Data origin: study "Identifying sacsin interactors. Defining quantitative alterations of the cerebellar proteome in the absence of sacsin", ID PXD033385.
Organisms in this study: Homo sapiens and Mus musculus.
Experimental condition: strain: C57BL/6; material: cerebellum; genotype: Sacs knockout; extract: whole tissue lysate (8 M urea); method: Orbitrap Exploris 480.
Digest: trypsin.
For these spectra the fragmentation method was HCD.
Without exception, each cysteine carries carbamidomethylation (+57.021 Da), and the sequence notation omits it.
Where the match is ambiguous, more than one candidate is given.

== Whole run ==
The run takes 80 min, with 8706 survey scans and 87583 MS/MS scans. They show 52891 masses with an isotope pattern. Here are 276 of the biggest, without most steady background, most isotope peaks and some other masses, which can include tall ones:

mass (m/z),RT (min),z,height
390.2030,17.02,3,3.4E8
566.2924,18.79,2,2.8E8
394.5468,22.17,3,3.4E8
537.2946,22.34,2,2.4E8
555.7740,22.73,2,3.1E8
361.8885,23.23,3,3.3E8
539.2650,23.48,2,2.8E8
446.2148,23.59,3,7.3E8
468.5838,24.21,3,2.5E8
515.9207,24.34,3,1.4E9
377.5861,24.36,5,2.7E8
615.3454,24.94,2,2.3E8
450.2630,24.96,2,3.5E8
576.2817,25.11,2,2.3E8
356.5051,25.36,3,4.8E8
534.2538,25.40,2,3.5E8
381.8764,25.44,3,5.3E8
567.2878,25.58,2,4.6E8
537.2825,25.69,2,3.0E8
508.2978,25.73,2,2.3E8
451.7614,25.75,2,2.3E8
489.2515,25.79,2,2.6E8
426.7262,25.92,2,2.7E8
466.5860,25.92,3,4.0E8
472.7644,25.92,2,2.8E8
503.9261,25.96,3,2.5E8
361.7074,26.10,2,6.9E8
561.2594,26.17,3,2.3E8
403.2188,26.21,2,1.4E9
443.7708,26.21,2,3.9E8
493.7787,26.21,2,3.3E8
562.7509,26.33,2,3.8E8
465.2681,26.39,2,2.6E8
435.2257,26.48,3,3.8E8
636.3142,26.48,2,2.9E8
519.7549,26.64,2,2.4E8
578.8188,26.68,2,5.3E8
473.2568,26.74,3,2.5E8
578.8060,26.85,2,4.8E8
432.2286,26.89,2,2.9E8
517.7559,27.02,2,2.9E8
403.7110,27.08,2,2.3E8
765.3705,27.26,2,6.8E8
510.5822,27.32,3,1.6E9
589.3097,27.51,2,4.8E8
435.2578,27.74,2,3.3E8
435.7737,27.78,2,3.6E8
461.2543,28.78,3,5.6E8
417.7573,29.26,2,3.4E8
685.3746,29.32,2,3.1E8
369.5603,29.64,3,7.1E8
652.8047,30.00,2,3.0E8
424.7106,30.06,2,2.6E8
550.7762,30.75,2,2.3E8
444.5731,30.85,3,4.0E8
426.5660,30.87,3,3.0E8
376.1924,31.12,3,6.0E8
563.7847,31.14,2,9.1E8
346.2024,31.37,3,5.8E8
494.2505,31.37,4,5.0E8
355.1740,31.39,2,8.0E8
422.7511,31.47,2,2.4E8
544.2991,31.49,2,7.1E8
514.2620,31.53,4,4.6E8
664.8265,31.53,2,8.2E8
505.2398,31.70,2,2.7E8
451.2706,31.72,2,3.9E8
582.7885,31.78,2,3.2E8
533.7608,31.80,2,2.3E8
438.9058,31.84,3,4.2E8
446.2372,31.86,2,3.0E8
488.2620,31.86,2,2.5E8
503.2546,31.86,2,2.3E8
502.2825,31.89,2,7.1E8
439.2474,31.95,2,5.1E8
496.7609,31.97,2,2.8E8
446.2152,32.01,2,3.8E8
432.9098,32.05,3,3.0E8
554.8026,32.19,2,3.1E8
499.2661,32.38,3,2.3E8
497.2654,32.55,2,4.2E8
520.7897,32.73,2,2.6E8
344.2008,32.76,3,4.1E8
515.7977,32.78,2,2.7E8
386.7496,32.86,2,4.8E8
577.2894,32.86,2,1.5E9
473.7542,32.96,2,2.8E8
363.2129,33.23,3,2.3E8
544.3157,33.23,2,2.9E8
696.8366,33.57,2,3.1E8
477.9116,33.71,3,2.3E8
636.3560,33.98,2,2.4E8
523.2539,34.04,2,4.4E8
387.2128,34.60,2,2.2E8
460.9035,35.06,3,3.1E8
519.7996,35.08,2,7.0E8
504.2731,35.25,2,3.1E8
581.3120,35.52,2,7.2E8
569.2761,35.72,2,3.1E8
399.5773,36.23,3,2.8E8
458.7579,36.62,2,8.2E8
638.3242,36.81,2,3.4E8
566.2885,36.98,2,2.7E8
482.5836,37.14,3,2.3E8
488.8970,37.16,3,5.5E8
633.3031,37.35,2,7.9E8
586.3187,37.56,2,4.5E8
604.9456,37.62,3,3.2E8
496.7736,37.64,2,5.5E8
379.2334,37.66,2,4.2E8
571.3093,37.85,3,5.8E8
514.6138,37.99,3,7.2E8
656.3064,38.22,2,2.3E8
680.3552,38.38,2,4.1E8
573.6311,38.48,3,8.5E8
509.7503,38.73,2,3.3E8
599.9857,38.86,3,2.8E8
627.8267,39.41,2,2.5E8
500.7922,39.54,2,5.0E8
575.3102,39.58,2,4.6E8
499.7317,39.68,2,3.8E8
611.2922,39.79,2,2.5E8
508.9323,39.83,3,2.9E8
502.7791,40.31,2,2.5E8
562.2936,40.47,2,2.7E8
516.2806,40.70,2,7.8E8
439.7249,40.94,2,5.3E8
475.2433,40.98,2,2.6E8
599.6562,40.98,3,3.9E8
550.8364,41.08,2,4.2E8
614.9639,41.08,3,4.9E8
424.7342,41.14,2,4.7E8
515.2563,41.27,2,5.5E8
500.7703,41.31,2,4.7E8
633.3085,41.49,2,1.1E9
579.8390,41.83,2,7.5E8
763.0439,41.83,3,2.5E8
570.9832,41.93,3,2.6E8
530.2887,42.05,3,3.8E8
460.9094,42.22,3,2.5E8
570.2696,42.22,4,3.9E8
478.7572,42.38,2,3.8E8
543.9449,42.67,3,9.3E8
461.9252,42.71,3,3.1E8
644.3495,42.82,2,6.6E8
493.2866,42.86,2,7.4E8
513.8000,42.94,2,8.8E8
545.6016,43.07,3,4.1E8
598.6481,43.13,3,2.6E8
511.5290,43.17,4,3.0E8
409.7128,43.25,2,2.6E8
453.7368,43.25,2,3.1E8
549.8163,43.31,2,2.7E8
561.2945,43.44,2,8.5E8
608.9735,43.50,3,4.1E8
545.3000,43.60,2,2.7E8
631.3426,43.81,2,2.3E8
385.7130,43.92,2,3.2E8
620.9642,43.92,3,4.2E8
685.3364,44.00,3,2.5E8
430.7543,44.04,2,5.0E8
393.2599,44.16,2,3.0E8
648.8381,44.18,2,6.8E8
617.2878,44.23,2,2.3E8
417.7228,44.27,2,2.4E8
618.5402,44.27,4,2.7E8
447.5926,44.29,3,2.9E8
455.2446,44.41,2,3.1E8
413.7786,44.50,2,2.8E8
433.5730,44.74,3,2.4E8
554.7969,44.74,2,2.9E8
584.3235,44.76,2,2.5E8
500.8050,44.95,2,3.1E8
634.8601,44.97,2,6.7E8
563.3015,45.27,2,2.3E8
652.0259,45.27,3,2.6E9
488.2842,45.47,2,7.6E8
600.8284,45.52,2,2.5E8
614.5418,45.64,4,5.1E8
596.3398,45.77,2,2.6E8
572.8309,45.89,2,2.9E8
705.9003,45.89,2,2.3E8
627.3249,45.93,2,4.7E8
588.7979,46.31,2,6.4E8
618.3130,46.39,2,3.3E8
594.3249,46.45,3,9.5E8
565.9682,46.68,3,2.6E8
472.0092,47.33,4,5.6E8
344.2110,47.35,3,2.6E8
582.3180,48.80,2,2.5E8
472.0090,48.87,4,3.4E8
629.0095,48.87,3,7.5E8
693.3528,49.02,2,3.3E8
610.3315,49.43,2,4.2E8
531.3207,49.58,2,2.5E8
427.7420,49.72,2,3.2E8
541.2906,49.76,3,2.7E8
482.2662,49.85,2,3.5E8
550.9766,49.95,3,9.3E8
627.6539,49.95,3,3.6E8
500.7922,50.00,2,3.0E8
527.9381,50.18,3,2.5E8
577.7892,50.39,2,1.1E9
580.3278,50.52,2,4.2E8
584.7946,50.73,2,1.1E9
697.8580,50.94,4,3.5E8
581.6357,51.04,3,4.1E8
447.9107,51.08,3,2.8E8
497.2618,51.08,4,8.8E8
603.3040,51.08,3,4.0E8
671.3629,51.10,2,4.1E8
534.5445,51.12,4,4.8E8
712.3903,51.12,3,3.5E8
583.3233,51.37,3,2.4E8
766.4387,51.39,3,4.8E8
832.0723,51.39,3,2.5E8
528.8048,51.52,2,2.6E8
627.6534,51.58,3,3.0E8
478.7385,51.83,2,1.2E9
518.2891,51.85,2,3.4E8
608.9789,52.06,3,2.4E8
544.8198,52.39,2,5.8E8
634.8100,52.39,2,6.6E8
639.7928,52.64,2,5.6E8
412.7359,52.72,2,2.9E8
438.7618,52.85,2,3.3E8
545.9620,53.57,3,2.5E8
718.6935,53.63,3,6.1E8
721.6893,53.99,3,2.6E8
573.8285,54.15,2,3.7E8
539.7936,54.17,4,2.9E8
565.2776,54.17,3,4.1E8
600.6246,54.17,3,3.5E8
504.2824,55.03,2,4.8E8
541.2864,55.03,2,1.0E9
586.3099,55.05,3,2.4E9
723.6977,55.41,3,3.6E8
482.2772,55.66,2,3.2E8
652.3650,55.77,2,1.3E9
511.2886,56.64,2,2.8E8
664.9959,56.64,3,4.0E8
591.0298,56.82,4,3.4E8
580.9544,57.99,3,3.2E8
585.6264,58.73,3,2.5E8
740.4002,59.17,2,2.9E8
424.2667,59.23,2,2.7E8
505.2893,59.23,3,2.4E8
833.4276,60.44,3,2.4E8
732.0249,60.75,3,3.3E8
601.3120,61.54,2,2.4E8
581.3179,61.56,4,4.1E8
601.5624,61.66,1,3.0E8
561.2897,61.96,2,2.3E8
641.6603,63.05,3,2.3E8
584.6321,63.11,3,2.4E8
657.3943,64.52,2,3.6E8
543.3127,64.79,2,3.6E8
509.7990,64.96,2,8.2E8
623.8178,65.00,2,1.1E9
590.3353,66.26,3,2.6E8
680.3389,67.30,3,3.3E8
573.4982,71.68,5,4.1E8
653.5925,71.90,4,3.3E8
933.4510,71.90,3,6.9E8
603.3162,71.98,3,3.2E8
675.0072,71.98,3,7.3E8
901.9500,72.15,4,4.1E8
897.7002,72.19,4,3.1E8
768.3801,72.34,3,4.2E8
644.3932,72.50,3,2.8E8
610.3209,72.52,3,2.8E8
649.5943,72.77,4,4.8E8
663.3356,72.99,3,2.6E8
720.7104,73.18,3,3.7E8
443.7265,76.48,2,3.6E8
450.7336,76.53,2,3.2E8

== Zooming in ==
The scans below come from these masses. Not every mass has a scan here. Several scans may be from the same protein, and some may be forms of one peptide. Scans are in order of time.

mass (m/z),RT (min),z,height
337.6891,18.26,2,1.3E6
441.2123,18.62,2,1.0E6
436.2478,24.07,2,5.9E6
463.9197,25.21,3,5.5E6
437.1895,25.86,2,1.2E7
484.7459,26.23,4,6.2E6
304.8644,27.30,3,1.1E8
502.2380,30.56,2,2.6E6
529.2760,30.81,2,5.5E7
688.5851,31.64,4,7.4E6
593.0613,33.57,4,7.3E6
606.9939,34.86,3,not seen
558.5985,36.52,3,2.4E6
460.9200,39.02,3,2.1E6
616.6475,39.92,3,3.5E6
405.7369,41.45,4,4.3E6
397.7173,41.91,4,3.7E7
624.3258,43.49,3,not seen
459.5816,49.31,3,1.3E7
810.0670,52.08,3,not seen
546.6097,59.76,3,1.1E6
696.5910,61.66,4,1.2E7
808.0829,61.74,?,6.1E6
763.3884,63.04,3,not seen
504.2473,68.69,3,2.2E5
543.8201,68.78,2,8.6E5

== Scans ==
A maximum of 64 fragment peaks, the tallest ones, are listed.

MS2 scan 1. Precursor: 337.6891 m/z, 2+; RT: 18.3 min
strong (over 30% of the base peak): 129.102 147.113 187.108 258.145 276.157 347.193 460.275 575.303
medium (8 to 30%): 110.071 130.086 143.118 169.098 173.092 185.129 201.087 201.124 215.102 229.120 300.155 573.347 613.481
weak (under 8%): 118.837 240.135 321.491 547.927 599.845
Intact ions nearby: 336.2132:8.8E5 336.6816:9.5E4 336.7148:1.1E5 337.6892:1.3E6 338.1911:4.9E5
Peaks accounted for:
mz,ion
460.28,y5
215.10,b2 +DV
187.11,a2
ID: DVVITGA, probability 60%; alternatively other, probability 40%
Protein: Cytochrome P450 3A41 (Cyp3a41a, Q9JMA7), if the peptide is right

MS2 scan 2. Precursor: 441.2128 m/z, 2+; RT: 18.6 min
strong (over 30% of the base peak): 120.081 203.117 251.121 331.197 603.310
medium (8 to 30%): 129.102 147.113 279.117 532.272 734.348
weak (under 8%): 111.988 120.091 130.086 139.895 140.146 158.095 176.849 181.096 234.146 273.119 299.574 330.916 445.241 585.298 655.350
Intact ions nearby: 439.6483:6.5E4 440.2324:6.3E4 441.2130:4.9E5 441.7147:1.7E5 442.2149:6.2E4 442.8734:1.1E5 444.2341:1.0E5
Peaks accounted for:
mz,ion
147.11,y1 +K
234.15,y2 +S
331.20,y3 +P
445.24,y4 +N
532.27,y5 +S
603.31,y6 +A
734.35,y7 +M
279.12,b2 +FM
129.10,y1-H2O
130.09,y1-NH3
585.30,y6-H2O
251.12,a2
273.12,internal-ASN
120.08,immonium F
ID: FMASNPSK, probability 98%
Protein: Sodium channel protein type 2 subunit alpha (Scn2a, B1AWN6) (or a close relative)

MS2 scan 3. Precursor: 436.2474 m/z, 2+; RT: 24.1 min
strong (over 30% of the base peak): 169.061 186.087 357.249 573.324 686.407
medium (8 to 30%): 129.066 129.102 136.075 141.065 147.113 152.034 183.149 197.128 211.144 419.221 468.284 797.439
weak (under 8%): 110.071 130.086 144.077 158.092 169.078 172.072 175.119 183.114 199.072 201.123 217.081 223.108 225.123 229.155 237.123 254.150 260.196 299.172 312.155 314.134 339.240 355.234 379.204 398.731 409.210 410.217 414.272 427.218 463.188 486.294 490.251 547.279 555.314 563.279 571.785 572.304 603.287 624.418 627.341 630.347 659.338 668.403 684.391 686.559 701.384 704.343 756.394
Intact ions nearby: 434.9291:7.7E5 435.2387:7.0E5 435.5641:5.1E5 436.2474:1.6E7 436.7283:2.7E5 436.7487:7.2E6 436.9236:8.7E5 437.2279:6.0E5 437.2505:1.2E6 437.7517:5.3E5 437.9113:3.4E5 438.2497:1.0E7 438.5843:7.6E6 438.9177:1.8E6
Peaks accounted for:
mz,ion
147.11,y1 +K
260.20,y2 +L
357.25,y3 +P
486.29,y4 +E
573.32,y5 +S
686.41,y6 +I
186.09,b2 +GQ
299.17,b3 +I
129.10,y1-H2O
130.09,y1-NH3
339.24,y3-H2O
468.28,y4-H2O
555.31,y5-H2O
668.40,y6-H2O
797.44,y7-NH3
398.73,y7-H2O 2+
169.06,b2-NH3
158.09,a2
183.11,internal-IS-H2O
183.15,internal-PL-CO
199.07,internal-SE-H2O
201.12,internal-IS
211.14,internal-PL
217.08,internal-SE
314.13,internal-SEP
427.22,internal-ISEP
ID: GQISEPLK, probability 99%
Protein: Hexokinase-1 (Hk1, P17710)

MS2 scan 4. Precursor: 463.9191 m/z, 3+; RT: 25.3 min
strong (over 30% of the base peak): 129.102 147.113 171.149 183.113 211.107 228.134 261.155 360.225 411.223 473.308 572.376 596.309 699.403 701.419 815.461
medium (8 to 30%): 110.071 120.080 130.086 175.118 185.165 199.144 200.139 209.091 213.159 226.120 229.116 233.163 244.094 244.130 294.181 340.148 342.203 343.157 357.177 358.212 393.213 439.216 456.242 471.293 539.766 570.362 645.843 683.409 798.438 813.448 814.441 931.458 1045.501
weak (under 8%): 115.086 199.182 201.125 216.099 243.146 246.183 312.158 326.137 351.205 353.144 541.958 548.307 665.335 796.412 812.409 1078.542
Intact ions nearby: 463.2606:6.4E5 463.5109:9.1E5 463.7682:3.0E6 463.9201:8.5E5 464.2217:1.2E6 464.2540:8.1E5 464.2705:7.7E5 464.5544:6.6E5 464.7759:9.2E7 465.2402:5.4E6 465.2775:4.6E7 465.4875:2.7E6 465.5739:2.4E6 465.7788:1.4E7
Peaks accounted for:
mz,ion
147.11,y1 +K
261.16,y2 +N
931.46,y7
539.77,y8 2+ +F
596.31,y9 2+ +I
645.84,y10 2+ +V
199.14,b2 +VV
129.10,y1-H2O
130.09,y1-NH3
243.15,y2-H2O
244.13,y2-NH3
171.15,a2
120.08,immonium F
ID: VVIFQREQENK, probability 99%
Protein: Serine/threonine-protein phosphatase 2A 55 kDa regulatory subunit B delta isoform (Ppp2r2d, Q925E7)

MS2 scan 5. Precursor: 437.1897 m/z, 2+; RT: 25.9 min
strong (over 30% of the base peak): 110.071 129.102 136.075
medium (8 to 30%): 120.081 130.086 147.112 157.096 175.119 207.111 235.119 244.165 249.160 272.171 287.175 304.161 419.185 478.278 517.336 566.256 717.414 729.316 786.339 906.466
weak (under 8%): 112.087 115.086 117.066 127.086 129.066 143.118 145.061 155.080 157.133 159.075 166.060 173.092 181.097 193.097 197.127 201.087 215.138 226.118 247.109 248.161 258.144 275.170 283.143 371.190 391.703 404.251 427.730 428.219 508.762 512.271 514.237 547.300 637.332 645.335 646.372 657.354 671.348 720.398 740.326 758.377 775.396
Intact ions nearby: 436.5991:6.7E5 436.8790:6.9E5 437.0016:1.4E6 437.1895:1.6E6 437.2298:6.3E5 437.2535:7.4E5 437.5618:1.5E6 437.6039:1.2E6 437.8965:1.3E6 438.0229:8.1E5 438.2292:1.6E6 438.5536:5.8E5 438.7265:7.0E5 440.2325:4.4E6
Peaks accounted for:
mz,ion
175.12,y1 +R
304.16,y2 +E
419.19,y3 +D
566.26,y4 +F
729.32,y5 +Y
786.34,y6 +G
145.06,b2 +SG
117.07,a2
112.09,immonium R-NH3
120.08,immonium F
136.08,immonium Y
ID: SGYFDER, probability 99%
Protein: Creatine kinase U-type, mitochondrial (Ckmt1, P30275) (or a close relative)

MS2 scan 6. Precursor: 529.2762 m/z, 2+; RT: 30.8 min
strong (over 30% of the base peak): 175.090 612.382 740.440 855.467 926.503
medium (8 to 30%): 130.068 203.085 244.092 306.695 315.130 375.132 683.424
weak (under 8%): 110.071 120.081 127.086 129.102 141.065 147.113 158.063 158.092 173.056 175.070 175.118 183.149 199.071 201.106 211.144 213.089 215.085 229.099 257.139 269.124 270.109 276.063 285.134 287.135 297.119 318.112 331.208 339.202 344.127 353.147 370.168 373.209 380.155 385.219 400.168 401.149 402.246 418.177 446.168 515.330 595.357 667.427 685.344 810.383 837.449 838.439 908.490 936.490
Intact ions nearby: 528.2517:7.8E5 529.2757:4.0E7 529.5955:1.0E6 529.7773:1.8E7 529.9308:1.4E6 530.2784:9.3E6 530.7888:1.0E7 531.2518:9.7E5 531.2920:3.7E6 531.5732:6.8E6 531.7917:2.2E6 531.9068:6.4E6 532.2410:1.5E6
Peaks accounted for:
mz,ion
175.12,y1 +R
331.21,y3 +GV
402.25,y4 +A
515.33,y5 +L
612.38,y6 +P
306.70,y6 2+
683.42,y7 +A
740.44,y8 +G
855.47,y9 +D
926.50,y10 +A
203.09,b2 +MA
318.11,b3 +D
375.13,b4 +G
446.17,b5 +A
158.09,y1-NH3
385.22,y4-NH3
595.36,y6-NH3
837.45,y9-H2O
838.44,y9-NH3
908.49,y10-H2O
175.09,a2
418.18,a5
173.06,internal-DG
183.15,internal-PL-CO
211.14,internal-PL
244.09,internal-ADG
315.13,internal-ADGA
339.20,internal-GAPL
ID: MADGAPLAGVR, probability 99%
Protein: Synaptic vesicle glycoprotein 2A (Sv2a, Q9JIS5)

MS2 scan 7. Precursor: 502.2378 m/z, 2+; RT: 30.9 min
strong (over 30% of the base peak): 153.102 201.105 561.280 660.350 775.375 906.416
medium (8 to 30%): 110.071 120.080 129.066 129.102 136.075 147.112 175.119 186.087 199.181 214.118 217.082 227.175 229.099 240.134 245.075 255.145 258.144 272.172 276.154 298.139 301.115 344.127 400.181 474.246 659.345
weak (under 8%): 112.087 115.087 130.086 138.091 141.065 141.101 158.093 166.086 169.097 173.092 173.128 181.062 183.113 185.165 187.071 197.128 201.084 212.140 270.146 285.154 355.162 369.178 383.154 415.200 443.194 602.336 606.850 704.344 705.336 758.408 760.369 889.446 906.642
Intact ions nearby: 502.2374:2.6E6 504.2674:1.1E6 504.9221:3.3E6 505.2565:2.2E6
Peaks accounted for:
mz,ion
175.12,y1 +R
272.17,y2 +P
474.25,y4 +AM
561.28,y5 +S
660.35,y6 +V
775.38,y7 +D
906.42,y8 +M
229.10,b2 +PM
344.13,b3 +D
443.19,b4 +V
158.09,y1-NH3
255.15,y2-NH3
201.11,a2
415.20,a4
240.13,internal-VSA-H2O
258.14,internal-VSA
112.09,immonium R-NH3
ID: PMDVSAMPR, probability 99%
Protein: Centrosomal protein of 170 kDa (Cep170, Q6A065)

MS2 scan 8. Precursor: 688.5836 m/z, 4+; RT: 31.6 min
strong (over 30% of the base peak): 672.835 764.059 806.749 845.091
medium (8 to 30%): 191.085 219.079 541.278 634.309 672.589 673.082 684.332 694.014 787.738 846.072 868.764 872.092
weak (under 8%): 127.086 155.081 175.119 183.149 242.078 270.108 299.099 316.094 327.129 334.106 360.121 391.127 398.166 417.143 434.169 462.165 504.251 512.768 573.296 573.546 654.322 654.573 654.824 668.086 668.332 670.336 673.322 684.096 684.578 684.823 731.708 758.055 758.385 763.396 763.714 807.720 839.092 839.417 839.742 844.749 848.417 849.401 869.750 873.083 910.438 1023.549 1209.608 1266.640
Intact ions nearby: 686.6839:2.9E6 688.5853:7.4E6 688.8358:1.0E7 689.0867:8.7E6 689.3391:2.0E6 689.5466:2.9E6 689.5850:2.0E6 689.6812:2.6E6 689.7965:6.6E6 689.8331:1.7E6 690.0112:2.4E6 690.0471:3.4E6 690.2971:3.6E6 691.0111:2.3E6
Peaks accounted for:
mz,ion
175.12,y1 +R
512.77,y10 2+
541.28,y11 2+ +G
634.31,y13 2+ +GE
670.34,y21 3+
694.01,y22 3+ +A
731.71,y23 3+ +L
764.06,y24 3+ +P
787.74,y25 3+ +A
1209.61,y26 2+ +G
806.75,y26 3+
845.09,y27 3+ +D
868.76,y28 3+ +A
219.08,b2 +M(ox)A
334.11,b3 +D
391.13,b4 +G
462.17,b5 +A
504.25,y10-NH3 2+
155.08,b2-CH4SO
270.11,b3-CH4SO
316.09,b3-H2O
327.13,b4-CH4SO
398.17,b5-CH4SO
191.09,a2
434.17,a5
672.59,p-CH4SO 4+
684.33,p-NH3 4+
672.84,p-CH4SO 4+ M+1
673.08,p-CH4SO 4+ M+2
684.58,p-NH3 4+ M+1
684.82,p-NH3 4+ M+2
ID: M(ox)ADGAPLAGVRGGLSDGEGPPGGRGEAQR, probability 90%
Protein: Synaptic vesicle glycoprotein 2A (Sv2a, Q9JIS5)

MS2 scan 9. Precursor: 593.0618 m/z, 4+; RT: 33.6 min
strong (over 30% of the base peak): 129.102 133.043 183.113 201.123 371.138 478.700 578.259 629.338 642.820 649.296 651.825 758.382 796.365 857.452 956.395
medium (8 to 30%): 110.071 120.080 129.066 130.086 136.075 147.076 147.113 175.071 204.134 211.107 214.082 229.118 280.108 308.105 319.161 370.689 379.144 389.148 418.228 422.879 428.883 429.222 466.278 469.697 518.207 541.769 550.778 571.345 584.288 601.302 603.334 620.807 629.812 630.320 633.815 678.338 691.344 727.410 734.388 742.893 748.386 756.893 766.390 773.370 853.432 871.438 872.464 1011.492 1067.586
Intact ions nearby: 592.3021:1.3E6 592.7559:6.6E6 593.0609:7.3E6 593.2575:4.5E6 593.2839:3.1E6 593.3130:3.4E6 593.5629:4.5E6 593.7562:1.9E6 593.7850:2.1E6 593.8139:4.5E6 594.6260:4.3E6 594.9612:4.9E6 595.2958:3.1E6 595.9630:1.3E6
Peaks accounted for:
mz,ion
147.11,y1 +K
466.28,y3 +YR
629.34,y4 +Y
758.38,y5 +E
857.45,y6 +V
1067.59,y8 +PL
734.39,b6
871.44,b7 +H
550.78,b9 2+ +TQ
601.30,b10 2+ +T
651.83,b11 2+ +T
756.89,b13 2+ +PL
129.10,y1-H2O
130.09,y1-NH3
370.69,y5-H2O 2+
853.43,b7-H2O
541.77,b9-H2O 2+
642.82,b11-H2O 2+
691.34,b12-H2O 2+
748.39,b13-NH3 2+
110.07,immonium H
136.08,immonium Y
ID: TRLEAYHTQTTPLVEYYRK, probability 99%
Protein: Adenylate kinase 2, mitochondrial (Ak2, Q9WTP6)

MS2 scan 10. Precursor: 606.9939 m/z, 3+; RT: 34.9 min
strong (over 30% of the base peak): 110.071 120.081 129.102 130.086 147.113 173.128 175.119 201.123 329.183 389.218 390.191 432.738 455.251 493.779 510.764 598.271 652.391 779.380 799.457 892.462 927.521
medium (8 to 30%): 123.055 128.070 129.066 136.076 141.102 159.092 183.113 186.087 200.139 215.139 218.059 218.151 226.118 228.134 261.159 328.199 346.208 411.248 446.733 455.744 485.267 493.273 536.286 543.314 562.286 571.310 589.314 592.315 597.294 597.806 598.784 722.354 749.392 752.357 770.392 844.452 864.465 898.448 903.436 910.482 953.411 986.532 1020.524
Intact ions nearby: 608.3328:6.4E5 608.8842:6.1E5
Peaks accounted for:
mz,ion
175.12,y1 +R
411.25,y3 +HV
652.39,y6 +GAI
799.46,y7 +F
927.52,y8 +Q
536.29,b4
722.35,b6 +GE
779.38,b7 +G
390.19,b7 2+
892.46,b8 +L
446.73,b8 2+
1020.52,b9 +Q
510.76,b9 2+
910.48,y8-NH3
455.74,y8-NH3 2+
864.47,a8
389.22,internal-LQF
110.07,immonium H
120.08,immonium F
ID: RLEHGEGLQFGAIHVR, probability 99%
Protein: Hydroxyacylglutathione hydrolase-like protein (Haghl, Q9DB32)

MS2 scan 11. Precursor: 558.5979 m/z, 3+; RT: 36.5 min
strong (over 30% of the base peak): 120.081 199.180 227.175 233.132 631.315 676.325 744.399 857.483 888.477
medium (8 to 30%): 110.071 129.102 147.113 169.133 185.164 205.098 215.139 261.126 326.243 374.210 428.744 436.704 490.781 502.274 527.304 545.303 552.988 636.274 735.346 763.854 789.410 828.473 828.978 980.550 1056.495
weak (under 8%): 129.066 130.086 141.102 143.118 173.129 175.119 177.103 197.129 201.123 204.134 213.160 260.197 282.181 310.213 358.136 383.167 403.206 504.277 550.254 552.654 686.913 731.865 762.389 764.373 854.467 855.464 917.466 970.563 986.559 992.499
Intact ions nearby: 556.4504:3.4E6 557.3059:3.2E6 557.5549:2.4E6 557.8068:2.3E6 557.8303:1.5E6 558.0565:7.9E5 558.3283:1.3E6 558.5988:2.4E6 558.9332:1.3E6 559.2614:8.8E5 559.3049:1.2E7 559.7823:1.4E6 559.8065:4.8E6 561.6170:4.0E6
Peaks accounted for:
mz,ion
147.11,y1 +K
762.39,y6
1056.50,y8 +FM(ox)
735.35,y12 2+
763.85,y13 2+ +G
205.10,b2 +FG
129.10,y1-H2O
130.09,y1-NH3
744.40,y6-H2O
992.50,y8-CH4SO
177.10,a2
358.14,internal-GGQD
120.08,immonium F
ID: FGGQDIFM(ox)TEEQKK, probability 90%
Protein: Sodium channel protein type 2 subunit alpha (Scn2a, B1AWN6) (or a close relative)
Further peaks fit a co-eluting peptide: M(ox)ILLEVNNR, charge 2, m/z 559.30; its peaks: y1 175.12, b2 261.13, b3 374.21, y4 502.27, y5 631.32, y7 857.48, y8 970.56

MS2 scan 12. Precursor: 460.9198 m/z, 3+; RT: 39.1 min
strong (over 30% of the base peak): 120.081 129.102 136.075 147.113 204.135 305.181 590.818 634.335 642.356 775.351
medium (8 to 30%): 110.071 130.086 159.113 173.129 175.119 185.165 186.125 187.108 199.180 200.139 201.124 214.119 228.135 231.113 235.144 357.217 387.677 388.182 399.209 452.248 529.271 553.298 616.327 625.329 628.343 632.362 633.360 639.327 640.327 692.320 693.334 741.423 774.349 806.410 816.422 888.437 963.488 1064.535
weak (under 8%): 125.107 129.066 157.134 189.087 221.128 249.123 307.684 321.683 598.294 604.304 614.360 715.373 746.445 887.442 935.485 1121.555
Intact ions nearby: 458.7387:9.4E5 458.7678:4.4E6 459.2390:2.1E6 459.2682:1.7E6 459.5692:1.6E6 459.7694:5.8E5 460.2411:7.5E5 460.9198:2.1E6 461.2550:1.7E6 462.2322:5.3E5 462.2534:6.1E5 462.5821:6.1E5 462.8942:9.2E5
Peaks accounted for:
mz,ion
147.11,y1 +K
204.14,y2 +G
305.18,y3 +T
452.25,y4 +F
553.30,y5 +T
640.33,y6 +S
590.82,y11 2+
634.34,y12 2+ +S
201.12,b2 +LS
642.36,b6
321.68,b6 2+
741.42,b7 +V
129.10,y1-H2O
130.09,y1-NH3
186.13,y2-H2O
187.11,y2-NH3
1064.54,y10-NH3
625.33,b6-NH3
173.13,a2
614.36,a6
189.09,internal-ST
221.13,internal-TF-CO
231.11,internal-TF-H2O
249.12,internal-TF
120.08,immonium F
ID: LSVRGEVSTFTGK, probability 99%
Protein: Malectin (Mlec, Q6ZQI3)

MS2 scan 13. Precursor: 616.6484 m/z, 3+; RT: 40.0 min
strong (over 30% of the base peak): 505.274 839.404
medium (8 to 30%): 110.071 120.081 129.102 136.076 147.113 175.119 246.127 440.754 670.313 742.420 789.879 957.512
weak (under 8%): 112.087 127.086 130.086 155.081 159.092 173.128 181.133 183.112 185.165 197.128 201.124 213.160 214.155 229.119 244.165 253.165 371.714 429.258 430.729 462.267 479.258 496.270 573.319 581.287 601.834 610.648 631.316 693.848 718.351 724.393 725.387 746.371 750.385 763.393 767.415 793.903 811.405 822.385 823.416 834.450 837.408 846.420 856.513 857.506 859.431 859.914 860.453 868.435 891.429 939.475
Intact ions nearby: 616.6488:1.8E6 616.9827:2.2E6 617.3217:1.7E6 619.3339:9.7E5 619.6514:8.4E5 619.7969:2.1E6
Peaks accounted for:
mz,ion
175.12,y1 +R
462.27,y4 +LSS
724.39,y6 +YV
440.75,y7 2+ +R
505.27,y8 2+ +E
746.37,y12 2+
789.88,y13 2+ +S
839.40,b7
693.85,b11 2+
750.39,b12 2+ +L
793.90,b13 2+ +S
837.41,b14 2+ +S
496.27,y8-H2O 2+
253.17,b2-NH3
127.09,b2-NH3 2+
822.39,b7-NH3
811.41,a7
610.65,p-H2O 3+
173.13,internal-LS-CO
183.11,internal-LS-H2O
185.17,internal-VL-CO
201.12,internal-LS
213.16,internal-VL
112.09,immonium R-NH3
120.08,immonium F
136.08,immonium Y
ID: IRSGYFDERYVLSSR, probability 99%
Protein: Creatine kinase U-type, mitochondrial (Ckmt1, P30275) (or a close relative)

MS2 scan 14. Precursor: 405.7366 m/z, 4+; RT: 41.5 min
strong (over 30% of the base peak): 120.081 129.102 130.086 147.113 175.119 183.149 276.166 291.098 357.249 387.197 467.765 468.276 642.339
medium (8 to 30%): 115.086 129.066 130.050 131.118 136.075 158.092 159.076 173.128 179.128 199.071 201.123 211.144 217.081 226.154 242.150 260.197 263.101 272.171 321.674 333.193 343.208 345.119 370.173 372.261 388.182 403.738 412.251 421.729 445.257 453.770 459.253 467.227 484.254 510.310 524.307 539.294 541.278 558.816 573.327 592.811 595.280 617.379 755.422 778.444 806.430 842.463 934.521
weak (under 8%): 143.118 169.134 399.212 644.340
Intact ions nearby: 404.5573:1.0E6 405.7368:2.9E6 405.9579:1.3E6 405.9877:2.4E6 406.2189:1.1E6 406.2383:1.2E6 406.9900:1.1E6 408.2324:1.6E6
Relative to scan 3, the neutral mass is about 748.44 Da heavier. The peaks in common include that scan's y1, y2, y3 and y5. Moved by the same mass: scan 3's b2 to 934.52 (b8 here).
Peaks accounted for:
mz,ion
147.11,y1 +K
260.20,y2 +L
357.25,y3 +P
179.13,y3 2+
573.33,y5 +SE
333.19,b3 +KGF
403.74,b7 2+
934.52,b8 +Q
467.77,b8 2+
524.31,b9 2+ +I
129.10,y1-H2O
130.09,y1-NH3
468.28,y4-H2O
158.09,b3-H2O 2+
459.25,b8-NH3 2+
558.82,b10-H2O 2+
120.08,immonium F
ID: KGFLFRGQISEPLK, probability 99%
Protein: Hexokinase-1 (Hk1, P17710)

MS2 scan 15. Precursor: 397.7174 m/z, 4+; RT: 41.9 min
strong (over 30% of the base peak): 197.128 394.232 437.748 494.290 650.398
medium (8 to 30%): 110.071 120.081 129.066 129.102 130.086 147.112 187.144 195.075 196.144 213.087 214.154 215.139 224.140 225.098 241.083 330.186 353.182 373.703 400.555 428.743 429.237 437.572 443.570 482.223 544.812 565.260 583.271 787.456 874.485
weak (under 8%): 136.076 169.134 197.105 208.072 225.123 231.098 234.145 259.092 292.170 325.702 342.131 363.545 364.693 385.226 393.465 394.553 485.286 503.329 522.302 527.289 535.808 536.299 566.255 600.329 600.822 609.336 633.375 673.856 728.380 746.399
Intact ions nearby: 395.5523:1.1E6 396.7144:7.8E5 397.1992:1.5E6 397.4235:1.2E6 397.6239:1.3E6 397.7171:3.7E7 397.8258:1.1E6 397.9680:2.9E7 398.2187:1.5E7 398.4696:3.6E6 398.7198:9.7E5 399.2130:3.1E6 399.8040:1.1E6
Peaks accounted for:
mz,ion
147.11,y1 +K
234.15,y2 +S
503.33,y4 +RL
650.40,y5 +F
325.70,y5 2+
787.46,y6 +H
394.23,y6 2+
874.49,y7 +S
437.75,y7 2+
292.17,y7 3+
494.29,y8 2+ +L
544.81,y9 2+ +T
363.55,y9 3+
609.34,y10 2+ +E
673.86,y11 2+ +E
129.10,y1-H2O
130.09,y1-NH3
633.38,y5-NH3
385.23,y6-H2O 2+
428.74,y7-H2O 2+
429.24,y7-NH3 2+
485.29,y8-H2O 2+
535.81,y9-H2O 2+
536.30,y9-NH3 2+
600.33,y10-H2O 2+
600.82,y10-NH3 2+
224.14,b2-H2O
225.12,b2-NH3
353.18,b3-H2O
482.22,b4-H2O
583.27,b5-H2O
214.15,a2
393.47,p-NH3 4+
187.14,internal-TL-CO
197.11,internal-SH-CO
197.13,internal-TL-H2O
213.09,internal-ET-H2O
215.14,internal-TL
225.10,internal-SH
231.10,internal-ET
241.08,internal-EE-H2O
259.09,internal-EE
110.07,immonium H
120.08,immonium F
ID: QIEETLSHFRLSK, probability 99%
Protein: Hexokinase-1 (Hk1, P17710)

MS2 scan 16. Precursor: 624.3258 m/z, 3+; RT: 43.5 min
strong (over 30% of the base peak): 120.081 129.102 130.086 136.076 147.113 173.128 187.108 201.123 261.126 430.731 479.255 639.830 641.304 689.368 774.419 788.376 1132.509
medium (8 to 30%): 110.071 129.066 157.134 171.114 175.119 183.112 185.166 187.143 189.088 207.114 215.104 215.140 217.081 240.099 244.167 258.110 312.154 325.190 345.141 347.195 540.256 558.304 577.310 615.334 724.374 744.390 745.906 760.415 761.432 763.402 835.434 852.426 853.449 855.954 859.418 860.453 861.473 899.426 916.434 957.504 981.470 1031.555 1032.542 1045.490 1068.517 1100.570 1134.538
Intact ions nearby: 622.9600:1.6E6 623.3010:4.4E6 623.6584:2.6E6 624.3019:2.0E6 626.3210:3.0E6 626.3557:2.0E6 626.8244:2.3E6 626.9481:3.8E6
Peaks accounted for:
mz,ion
175.12,y1 +R
558.30,y10 2+
639.83,y11 2+ +Y
689.37,y12 2+ +V
745.91,y13 2+ +I
774.42,y14 2+ +G
855.95,y15 2+ +Y
136.08,immonium Y
ID: GTYGIVYAGRDLSNQVR picked at isotope +2, probability 90%
Protein: Mitogen-activated protein kinase kinase kinase 5 (Map3k5, O35099) (or a close relative)

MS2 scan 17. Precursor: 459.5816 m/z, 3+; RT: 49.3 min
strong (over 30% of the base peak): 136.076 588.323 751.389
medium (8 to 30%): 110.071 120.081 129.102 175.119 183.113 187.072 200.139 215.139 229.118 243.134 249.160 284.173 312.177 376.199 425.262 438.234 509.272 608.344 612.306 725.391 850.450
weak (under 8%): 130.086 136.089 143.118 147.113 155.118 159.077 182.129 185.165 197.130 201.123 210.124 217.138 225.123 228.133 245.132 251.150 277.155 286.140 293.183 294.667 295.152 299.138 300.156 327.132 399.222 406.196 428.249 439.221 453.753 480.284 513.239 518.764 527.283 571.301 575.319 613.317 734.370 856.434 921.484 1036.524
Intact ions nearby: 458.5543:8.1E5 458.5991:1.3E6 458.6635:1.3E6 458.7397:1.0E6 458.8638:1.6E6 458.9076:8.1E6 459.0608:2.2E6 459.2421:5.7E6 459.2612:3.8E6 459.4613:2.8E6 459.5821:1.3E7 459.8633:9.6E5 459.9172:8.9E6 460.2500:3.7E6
Peaks accounted for:
mz,ion
175.12,y1 +R
312.18,y2 +H
425.26,y3 +L
588.32,y4 +Y
294.67,y4 2+
751.39,y5 +Y
376.20,y5 2+
850.45,y6 +V
921.48,y7 +A
1036.52,y8 +D
518.76,y8 2+
228.13,b2 +QV
527.28,b5 +LDA
295.15,y2-NH3
571.30,y4-NH3
734.37,y5-NH3
210.12,b2-H2O
438.23,b4-H2O
439.22,b4-NH3
509.27,b5-H2O
608.34,b6-H2O
200.14,a2
159.08,internal-DA-CO
187.07,internal-DA
201.12,internal-LD-CO
229.12,internal-LD
249.16,internal-YL-CO
251.15,internal-LH
277.16,internal-YL
286.14,internal-DAV
299.14,internal-YY-CO
300.16,internal-LDA
327.13,internal-YY
399.22,internal-VLDA
110.07,immonium H
136.08,immonium Y
ID: QVLDAVYYLHR, probability 99%
Protein: Calcium/calmodulin-dependent protein kinase type 1D (Camk1d, Q8BW96)

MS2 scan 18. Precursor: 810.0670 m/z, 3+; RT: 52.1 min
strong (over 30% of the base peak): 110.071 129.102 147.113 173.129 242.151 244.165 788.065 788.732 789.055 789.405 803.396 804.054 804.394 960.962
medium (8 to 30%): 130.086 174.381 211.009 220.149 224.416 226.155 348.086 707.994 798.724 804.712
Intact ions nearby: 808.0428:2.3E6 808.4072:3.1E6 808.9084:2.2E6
Peaks accounted for: no assignments
ID: unknown

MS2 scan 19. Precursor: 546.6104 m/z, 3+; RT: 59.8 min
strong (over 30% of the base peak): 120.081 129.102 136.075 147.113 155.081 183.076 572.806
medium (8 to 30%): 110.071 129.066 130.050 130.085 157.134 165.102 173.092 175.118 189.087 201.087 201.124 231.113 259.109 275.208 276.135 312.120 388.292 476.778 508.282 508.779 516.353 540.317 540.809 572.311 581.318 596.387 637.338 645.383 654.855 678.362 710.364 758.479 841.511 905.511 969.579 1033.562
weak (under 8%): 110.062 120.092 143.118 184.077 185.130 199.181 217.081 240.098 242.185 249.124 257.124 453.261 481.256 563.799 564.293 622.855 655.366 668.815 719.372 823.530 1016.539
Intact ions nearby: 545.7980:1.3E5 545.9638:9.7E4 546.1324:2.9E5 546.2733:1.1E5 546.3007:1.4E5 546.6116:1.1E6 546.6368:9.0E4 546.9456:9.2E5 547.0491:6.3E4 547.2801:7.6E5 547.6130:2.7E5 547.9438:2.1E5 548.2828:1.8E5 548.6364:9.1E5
Peaks accounted for:
mz,ion
147.11,y1 +K
275.21,y2 +K
388.29,y3 +L
516.35,y4 +Q
645.38,y5 +E
758.48,y6 +L
905.51,y7 +M(ox)
453.26,y7 2+
1033.56,y8 +Q
581.32,y9 2+ +Q
654.86,y10 2+ +F
719.37,y11 2+ +E
201.09,b2 +EA
129.10,y1-H2O
130.09,y1-NH3
841.51,y7-CH4SO
969.58,y8-CH4SO
1016.54,y8-NH3
508.28,y8-H2O 2+
508.78,y8-NH3 2+
572.31,y9-H2O 2+
572.81,y9-NH3 2+
622.86,y10-CH4SO 2+
710.36,y11-H2O 2+
183.08,b2-H2O
312.12,b3-H2O
173.09,a2
242.19,internal-LK
257.12,internal-QQ
276.14,internal-FQ
120.08,immonium F
ID: EAEFQQM(ox)LEQLKK, probability 70%; alternatively EAEFQQM(ox)IEQLKK, probability 25%
Protein: Sodium channel protein type 2 subunit alpha (Scn2a, B1AWN6) (or a close relative)

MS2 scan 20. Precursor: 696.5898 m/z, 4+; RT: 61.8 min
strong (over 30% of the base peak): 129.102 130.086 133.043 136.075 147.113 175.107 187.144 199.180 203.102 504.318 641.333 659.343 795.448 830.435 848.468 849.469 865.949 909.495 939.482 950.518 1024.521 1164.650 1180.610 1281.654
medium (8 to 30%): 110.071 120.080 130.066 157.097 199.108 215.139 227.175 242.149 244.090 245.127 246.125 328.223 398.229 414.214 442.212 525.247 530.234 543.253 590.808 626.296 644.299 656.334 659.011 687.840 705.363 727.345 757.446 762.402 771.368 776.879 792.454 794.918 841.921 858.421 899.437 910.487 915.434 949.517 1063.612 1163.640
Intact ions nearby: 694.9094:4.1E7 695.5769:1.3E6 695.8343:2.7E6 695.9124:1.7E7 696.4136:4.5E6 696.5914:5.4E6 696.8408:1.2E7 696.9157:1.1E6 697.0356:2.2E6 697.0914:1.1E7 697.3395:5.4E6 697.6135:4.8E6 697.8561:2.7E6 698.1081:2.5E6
Peaks accounted for:
mz,ion
147.11,y1 +K
504.32,y4 +PFI
795.45,y7 +PGH
398.23,y7 2+
909.50,y8 +N
1024.52,y9 +D
1180.61,y11 +GV
590.81,y11 2+
1281.65,y12 +T
641.33,y12 2+
705.36,y13 2+ +Q
841.92,y15 2+ +CI
203.10,b2 +TT
644.30,b6
129.10,y1-H2O
130.09,y1-NH3
626.30,b6-H2O
727.35,b7-H2O
175.11,a2
157.10,internal-GV
187.14,internal-TL-CO
199.11,internal-TP
215.14,internal-TL
242.15,internal-IQ
244.09,internal-DQ
245.13,internal-PF
442.21,internal-PTGW
543.25,internal-PTGWT
110.07,immonium H
120.08,immonium F
133.04,immonium C(cam)
ID: TTPTGWTLDQCIQTGVDNPGHPFIK, probability 99%
Protein: Creatine kinase U-type, mitochondrial (Ckmt1, P30275) (or a close relative)

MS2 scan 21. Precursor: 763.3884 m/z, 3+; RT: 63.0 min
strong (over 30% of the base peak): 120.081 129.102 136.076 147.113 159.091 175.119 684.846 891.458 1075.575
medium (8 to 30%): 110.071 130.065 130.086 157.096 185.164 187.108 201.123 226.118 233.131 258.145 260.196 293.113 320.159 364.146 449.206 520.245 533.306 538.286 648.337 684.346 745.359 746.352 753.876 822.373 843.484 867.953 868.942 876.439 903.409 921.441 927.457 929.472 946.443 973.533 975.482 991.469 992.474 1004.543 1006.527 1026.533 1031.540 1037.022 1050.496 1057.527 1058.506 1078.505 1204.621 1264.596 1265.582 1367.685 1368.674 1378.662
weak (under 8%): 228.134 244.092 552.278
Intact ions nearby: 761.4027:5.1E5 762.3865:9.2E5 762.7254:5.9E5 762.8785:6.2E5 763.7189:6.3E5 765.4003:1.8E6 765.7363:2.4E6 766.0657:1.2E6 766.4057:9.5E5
Peaks accounted for:
mz,ion
175.12,y1 +R
552.28,y4 +YVD
364.15,b3 +YAE
520.25,b4 +R
975.48,b8
868.94,b14 2+
1057.53,b17 2+ +YVD
1050.50,y8-NH3
648.34,y10-H2O 2+
876.44,y14-NH3 2+
1204.62,b10-NH3
120.08,immonium F
136.08,immonium Y
ID: YAERDIVQFVPFRDYVDR, probability 90%
Protein: Copine-9 (Cpne9, Q1RLL3)

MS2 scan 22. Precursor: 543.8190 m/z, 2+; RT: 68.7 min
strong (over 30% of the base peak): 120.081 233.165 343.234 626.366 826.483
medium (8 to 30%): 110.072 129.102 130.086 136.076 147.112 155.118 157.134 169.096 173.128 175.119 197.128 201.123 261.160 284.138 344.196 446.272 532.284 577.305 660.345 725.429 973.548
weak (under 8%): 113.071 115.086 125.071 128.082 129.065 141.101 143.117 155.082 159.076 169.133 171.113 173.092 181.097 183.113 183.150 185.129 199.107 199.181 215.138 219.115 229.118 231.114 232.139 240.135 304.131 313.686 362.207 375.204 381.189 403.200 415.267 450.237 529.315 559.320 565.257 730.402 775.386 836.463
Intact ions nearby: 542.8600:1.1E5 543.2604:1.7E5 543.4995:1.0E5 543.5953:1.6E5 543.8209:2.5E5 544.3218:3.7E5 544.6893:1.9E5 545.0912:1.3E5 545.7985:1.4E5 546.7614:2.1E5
Peaks accounted for:
mz,ion
147.11,y1 +K
343.23,y3 +PV
529.32,y4 +W
626.37,y5 +P
313.69,y5 2+
725.43,y6 +V
826.48,y7 +T
973.55,y8 +F
261.16,b2 +LF
362.21,b3 +T
129.10,y1-H2O
130.09,y1-NH3
344.20,b3-H2O
233.17,a2
169.13,internal-VP-CO
173.13,internal-TV-CO
183.11,internal-TV-H2O
197.13,internal-VP
201.12,internal-TV
284.14,internal-PW
381.19,internal-PWP
120.08,immonium F
ID: LFTVPWPVK, probability 99%
Protein: Alpha-ketoglutarate-dependent dioxygenase FTO (Fto, Q8BGW1)

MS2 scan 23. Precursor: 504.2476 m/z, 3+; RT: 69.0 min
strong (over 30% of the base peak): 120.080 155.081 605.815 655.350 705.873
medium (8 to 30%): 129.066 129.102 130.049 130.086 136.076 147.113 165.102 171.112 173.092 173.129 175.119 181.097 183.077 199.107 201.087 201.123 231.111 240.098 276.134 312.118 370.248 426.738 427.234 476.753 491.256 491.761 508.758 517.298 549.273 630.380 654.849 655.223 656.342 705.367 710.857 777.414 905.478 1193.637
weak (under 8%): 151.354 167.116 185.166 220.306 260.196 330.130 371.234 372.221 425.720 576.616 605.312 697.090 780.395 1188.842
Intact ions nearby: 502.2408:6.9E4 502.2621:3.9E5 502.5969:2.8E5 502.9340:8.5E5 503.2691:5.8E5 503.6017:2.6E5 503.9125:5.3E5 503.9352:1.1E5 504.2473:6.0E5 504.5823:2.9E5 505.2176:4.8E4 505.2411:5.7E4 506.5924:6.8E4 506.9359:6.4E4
Peaks accounted for:
mz,ion
147.11,y1 +K
260.20,y2 +L
517.30,y4 +EQ
630.38,y5 +L
777.41,y6 +M(ox)
905.48,y7 +Q
201.09,b2 +EA
330.13,b3 +E
129.10,y1-H2O
130.09,y1-NH3
370.25,y3-H2O
508.76,y8-NH3 2+
183.08,b2-H2O
312.12,b3-H2O
173.09,a2
120.08,immonium F
ID: EAEFQQM(ox)LEQLK picked at isotope +1, probability 70%; alternatively EAEFQQM(ox)IEQLK picked at isotope +1, probability 30%
Protein: Sodium channel protein type 2 subunit alpha (Scn2a, B1AWN6) (or a close relative)

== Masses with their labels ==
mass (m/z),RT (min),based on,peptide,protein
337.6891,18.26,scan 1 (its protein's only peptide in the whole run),DVVITGA (uncertain),"Cyp3a41a, if the peptide is right (rests on one peptide)"
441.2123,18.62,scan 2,FMASNPSK,Scn2a (or a close relative)
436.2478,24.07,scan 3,GQISEPLK,Hk1
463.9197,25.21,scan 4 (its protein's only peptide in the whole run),VVIFQREQENK,Ppp2r2d (rests on one peptide)
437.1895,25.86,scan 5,SGYFDER,Ckmt1 (or a close relative)
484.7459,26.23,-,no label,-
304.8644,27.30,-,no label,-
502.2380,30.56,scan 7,PMDVSAMPR,Cep170
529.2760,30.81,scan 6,MADGAPLAGVR,Sv2a
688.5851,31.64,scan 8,M(ox)ADGAPLAGVRGGLSDGEGPPGGRGEAQR,Sv2a
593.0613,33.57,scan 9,TRLEAYHTQTTPLVEYYRK,Ak2
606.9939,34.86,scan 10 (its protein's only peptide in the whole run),RLEHGEGLQFGAIHVR,Haghl (rests on one peptide)
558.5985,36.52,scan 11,FGGQDIFM(ox)TEEQKK,Scn2a (or a close relative)
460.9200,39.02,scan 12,LSVRGEVSTFTGK,Mlec
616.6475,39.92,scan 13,IRSGYFDERYVLSSR,Ckmt1 (or a close relative)
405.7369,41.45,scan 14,KGFLFRGQISEPLK,Hk1
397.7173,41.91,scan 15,QIEETLSHFRLSK,Hk1
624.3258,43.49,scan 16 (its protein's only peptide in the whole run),GTYGIVYAGRDLSNQVR picked at isotope +2,Map3k5 (or a close relative) (rests on one peptide)
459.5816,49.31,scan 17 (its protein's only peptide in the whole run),QVLDAVYYLHR,Camk1d (rests on one peptide)
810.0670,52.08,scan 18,no label,-
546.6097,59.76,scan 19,EAEFQQM(ox)LEQLKK (I or L uncertain),Scn2a (or a close relative)
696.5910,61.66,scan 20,TTPTGWTLDQCIQTGVDNPGHPFIK,Ckmt1 (or a close relative)
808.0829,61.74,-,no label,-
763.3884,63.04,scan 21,YAERDIVQFVPFRDYVDR,Cpne9
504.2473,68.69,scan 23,EAEFQQM(ox)LEQLK picked at isotope +1 (I or L uncertain),Scn2a (or a close relative)
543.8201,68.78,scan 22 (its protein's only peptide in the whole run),LFTVPWPVK,Fto (rests on one peptide)

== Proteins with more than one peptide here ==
- Scans 2, 11, 19 and 23: 4 peptides of Sodium channel protein type 2 subunit alpha (Scn2a, B1AWN6). These scans cover residues 443-455, 1484-1497 and 1884-1891 of its 2006 residues. Each could also come from a close relative.
- Scans 3, 14 and 15: 3 peptides of Hexokinase-1 (Hk1, P17710). These scans cover residues 525-537 and 820-833 of its 974 residues.
- Scans 5, 13 and 20: 3 peptides of Creatine kinase U-type, mitochondrial (Ckmt1, P30275). These scans cover residues 80-104 and 150-164 of its 418 residues. Each could also come from a close relative.
- Scans 6 and 8: 2 peptides of Synaptic vesicle glycoprotein 2A (Sv2a, Q9JIS5). These scans cover residues 113-141 of its 742 residues.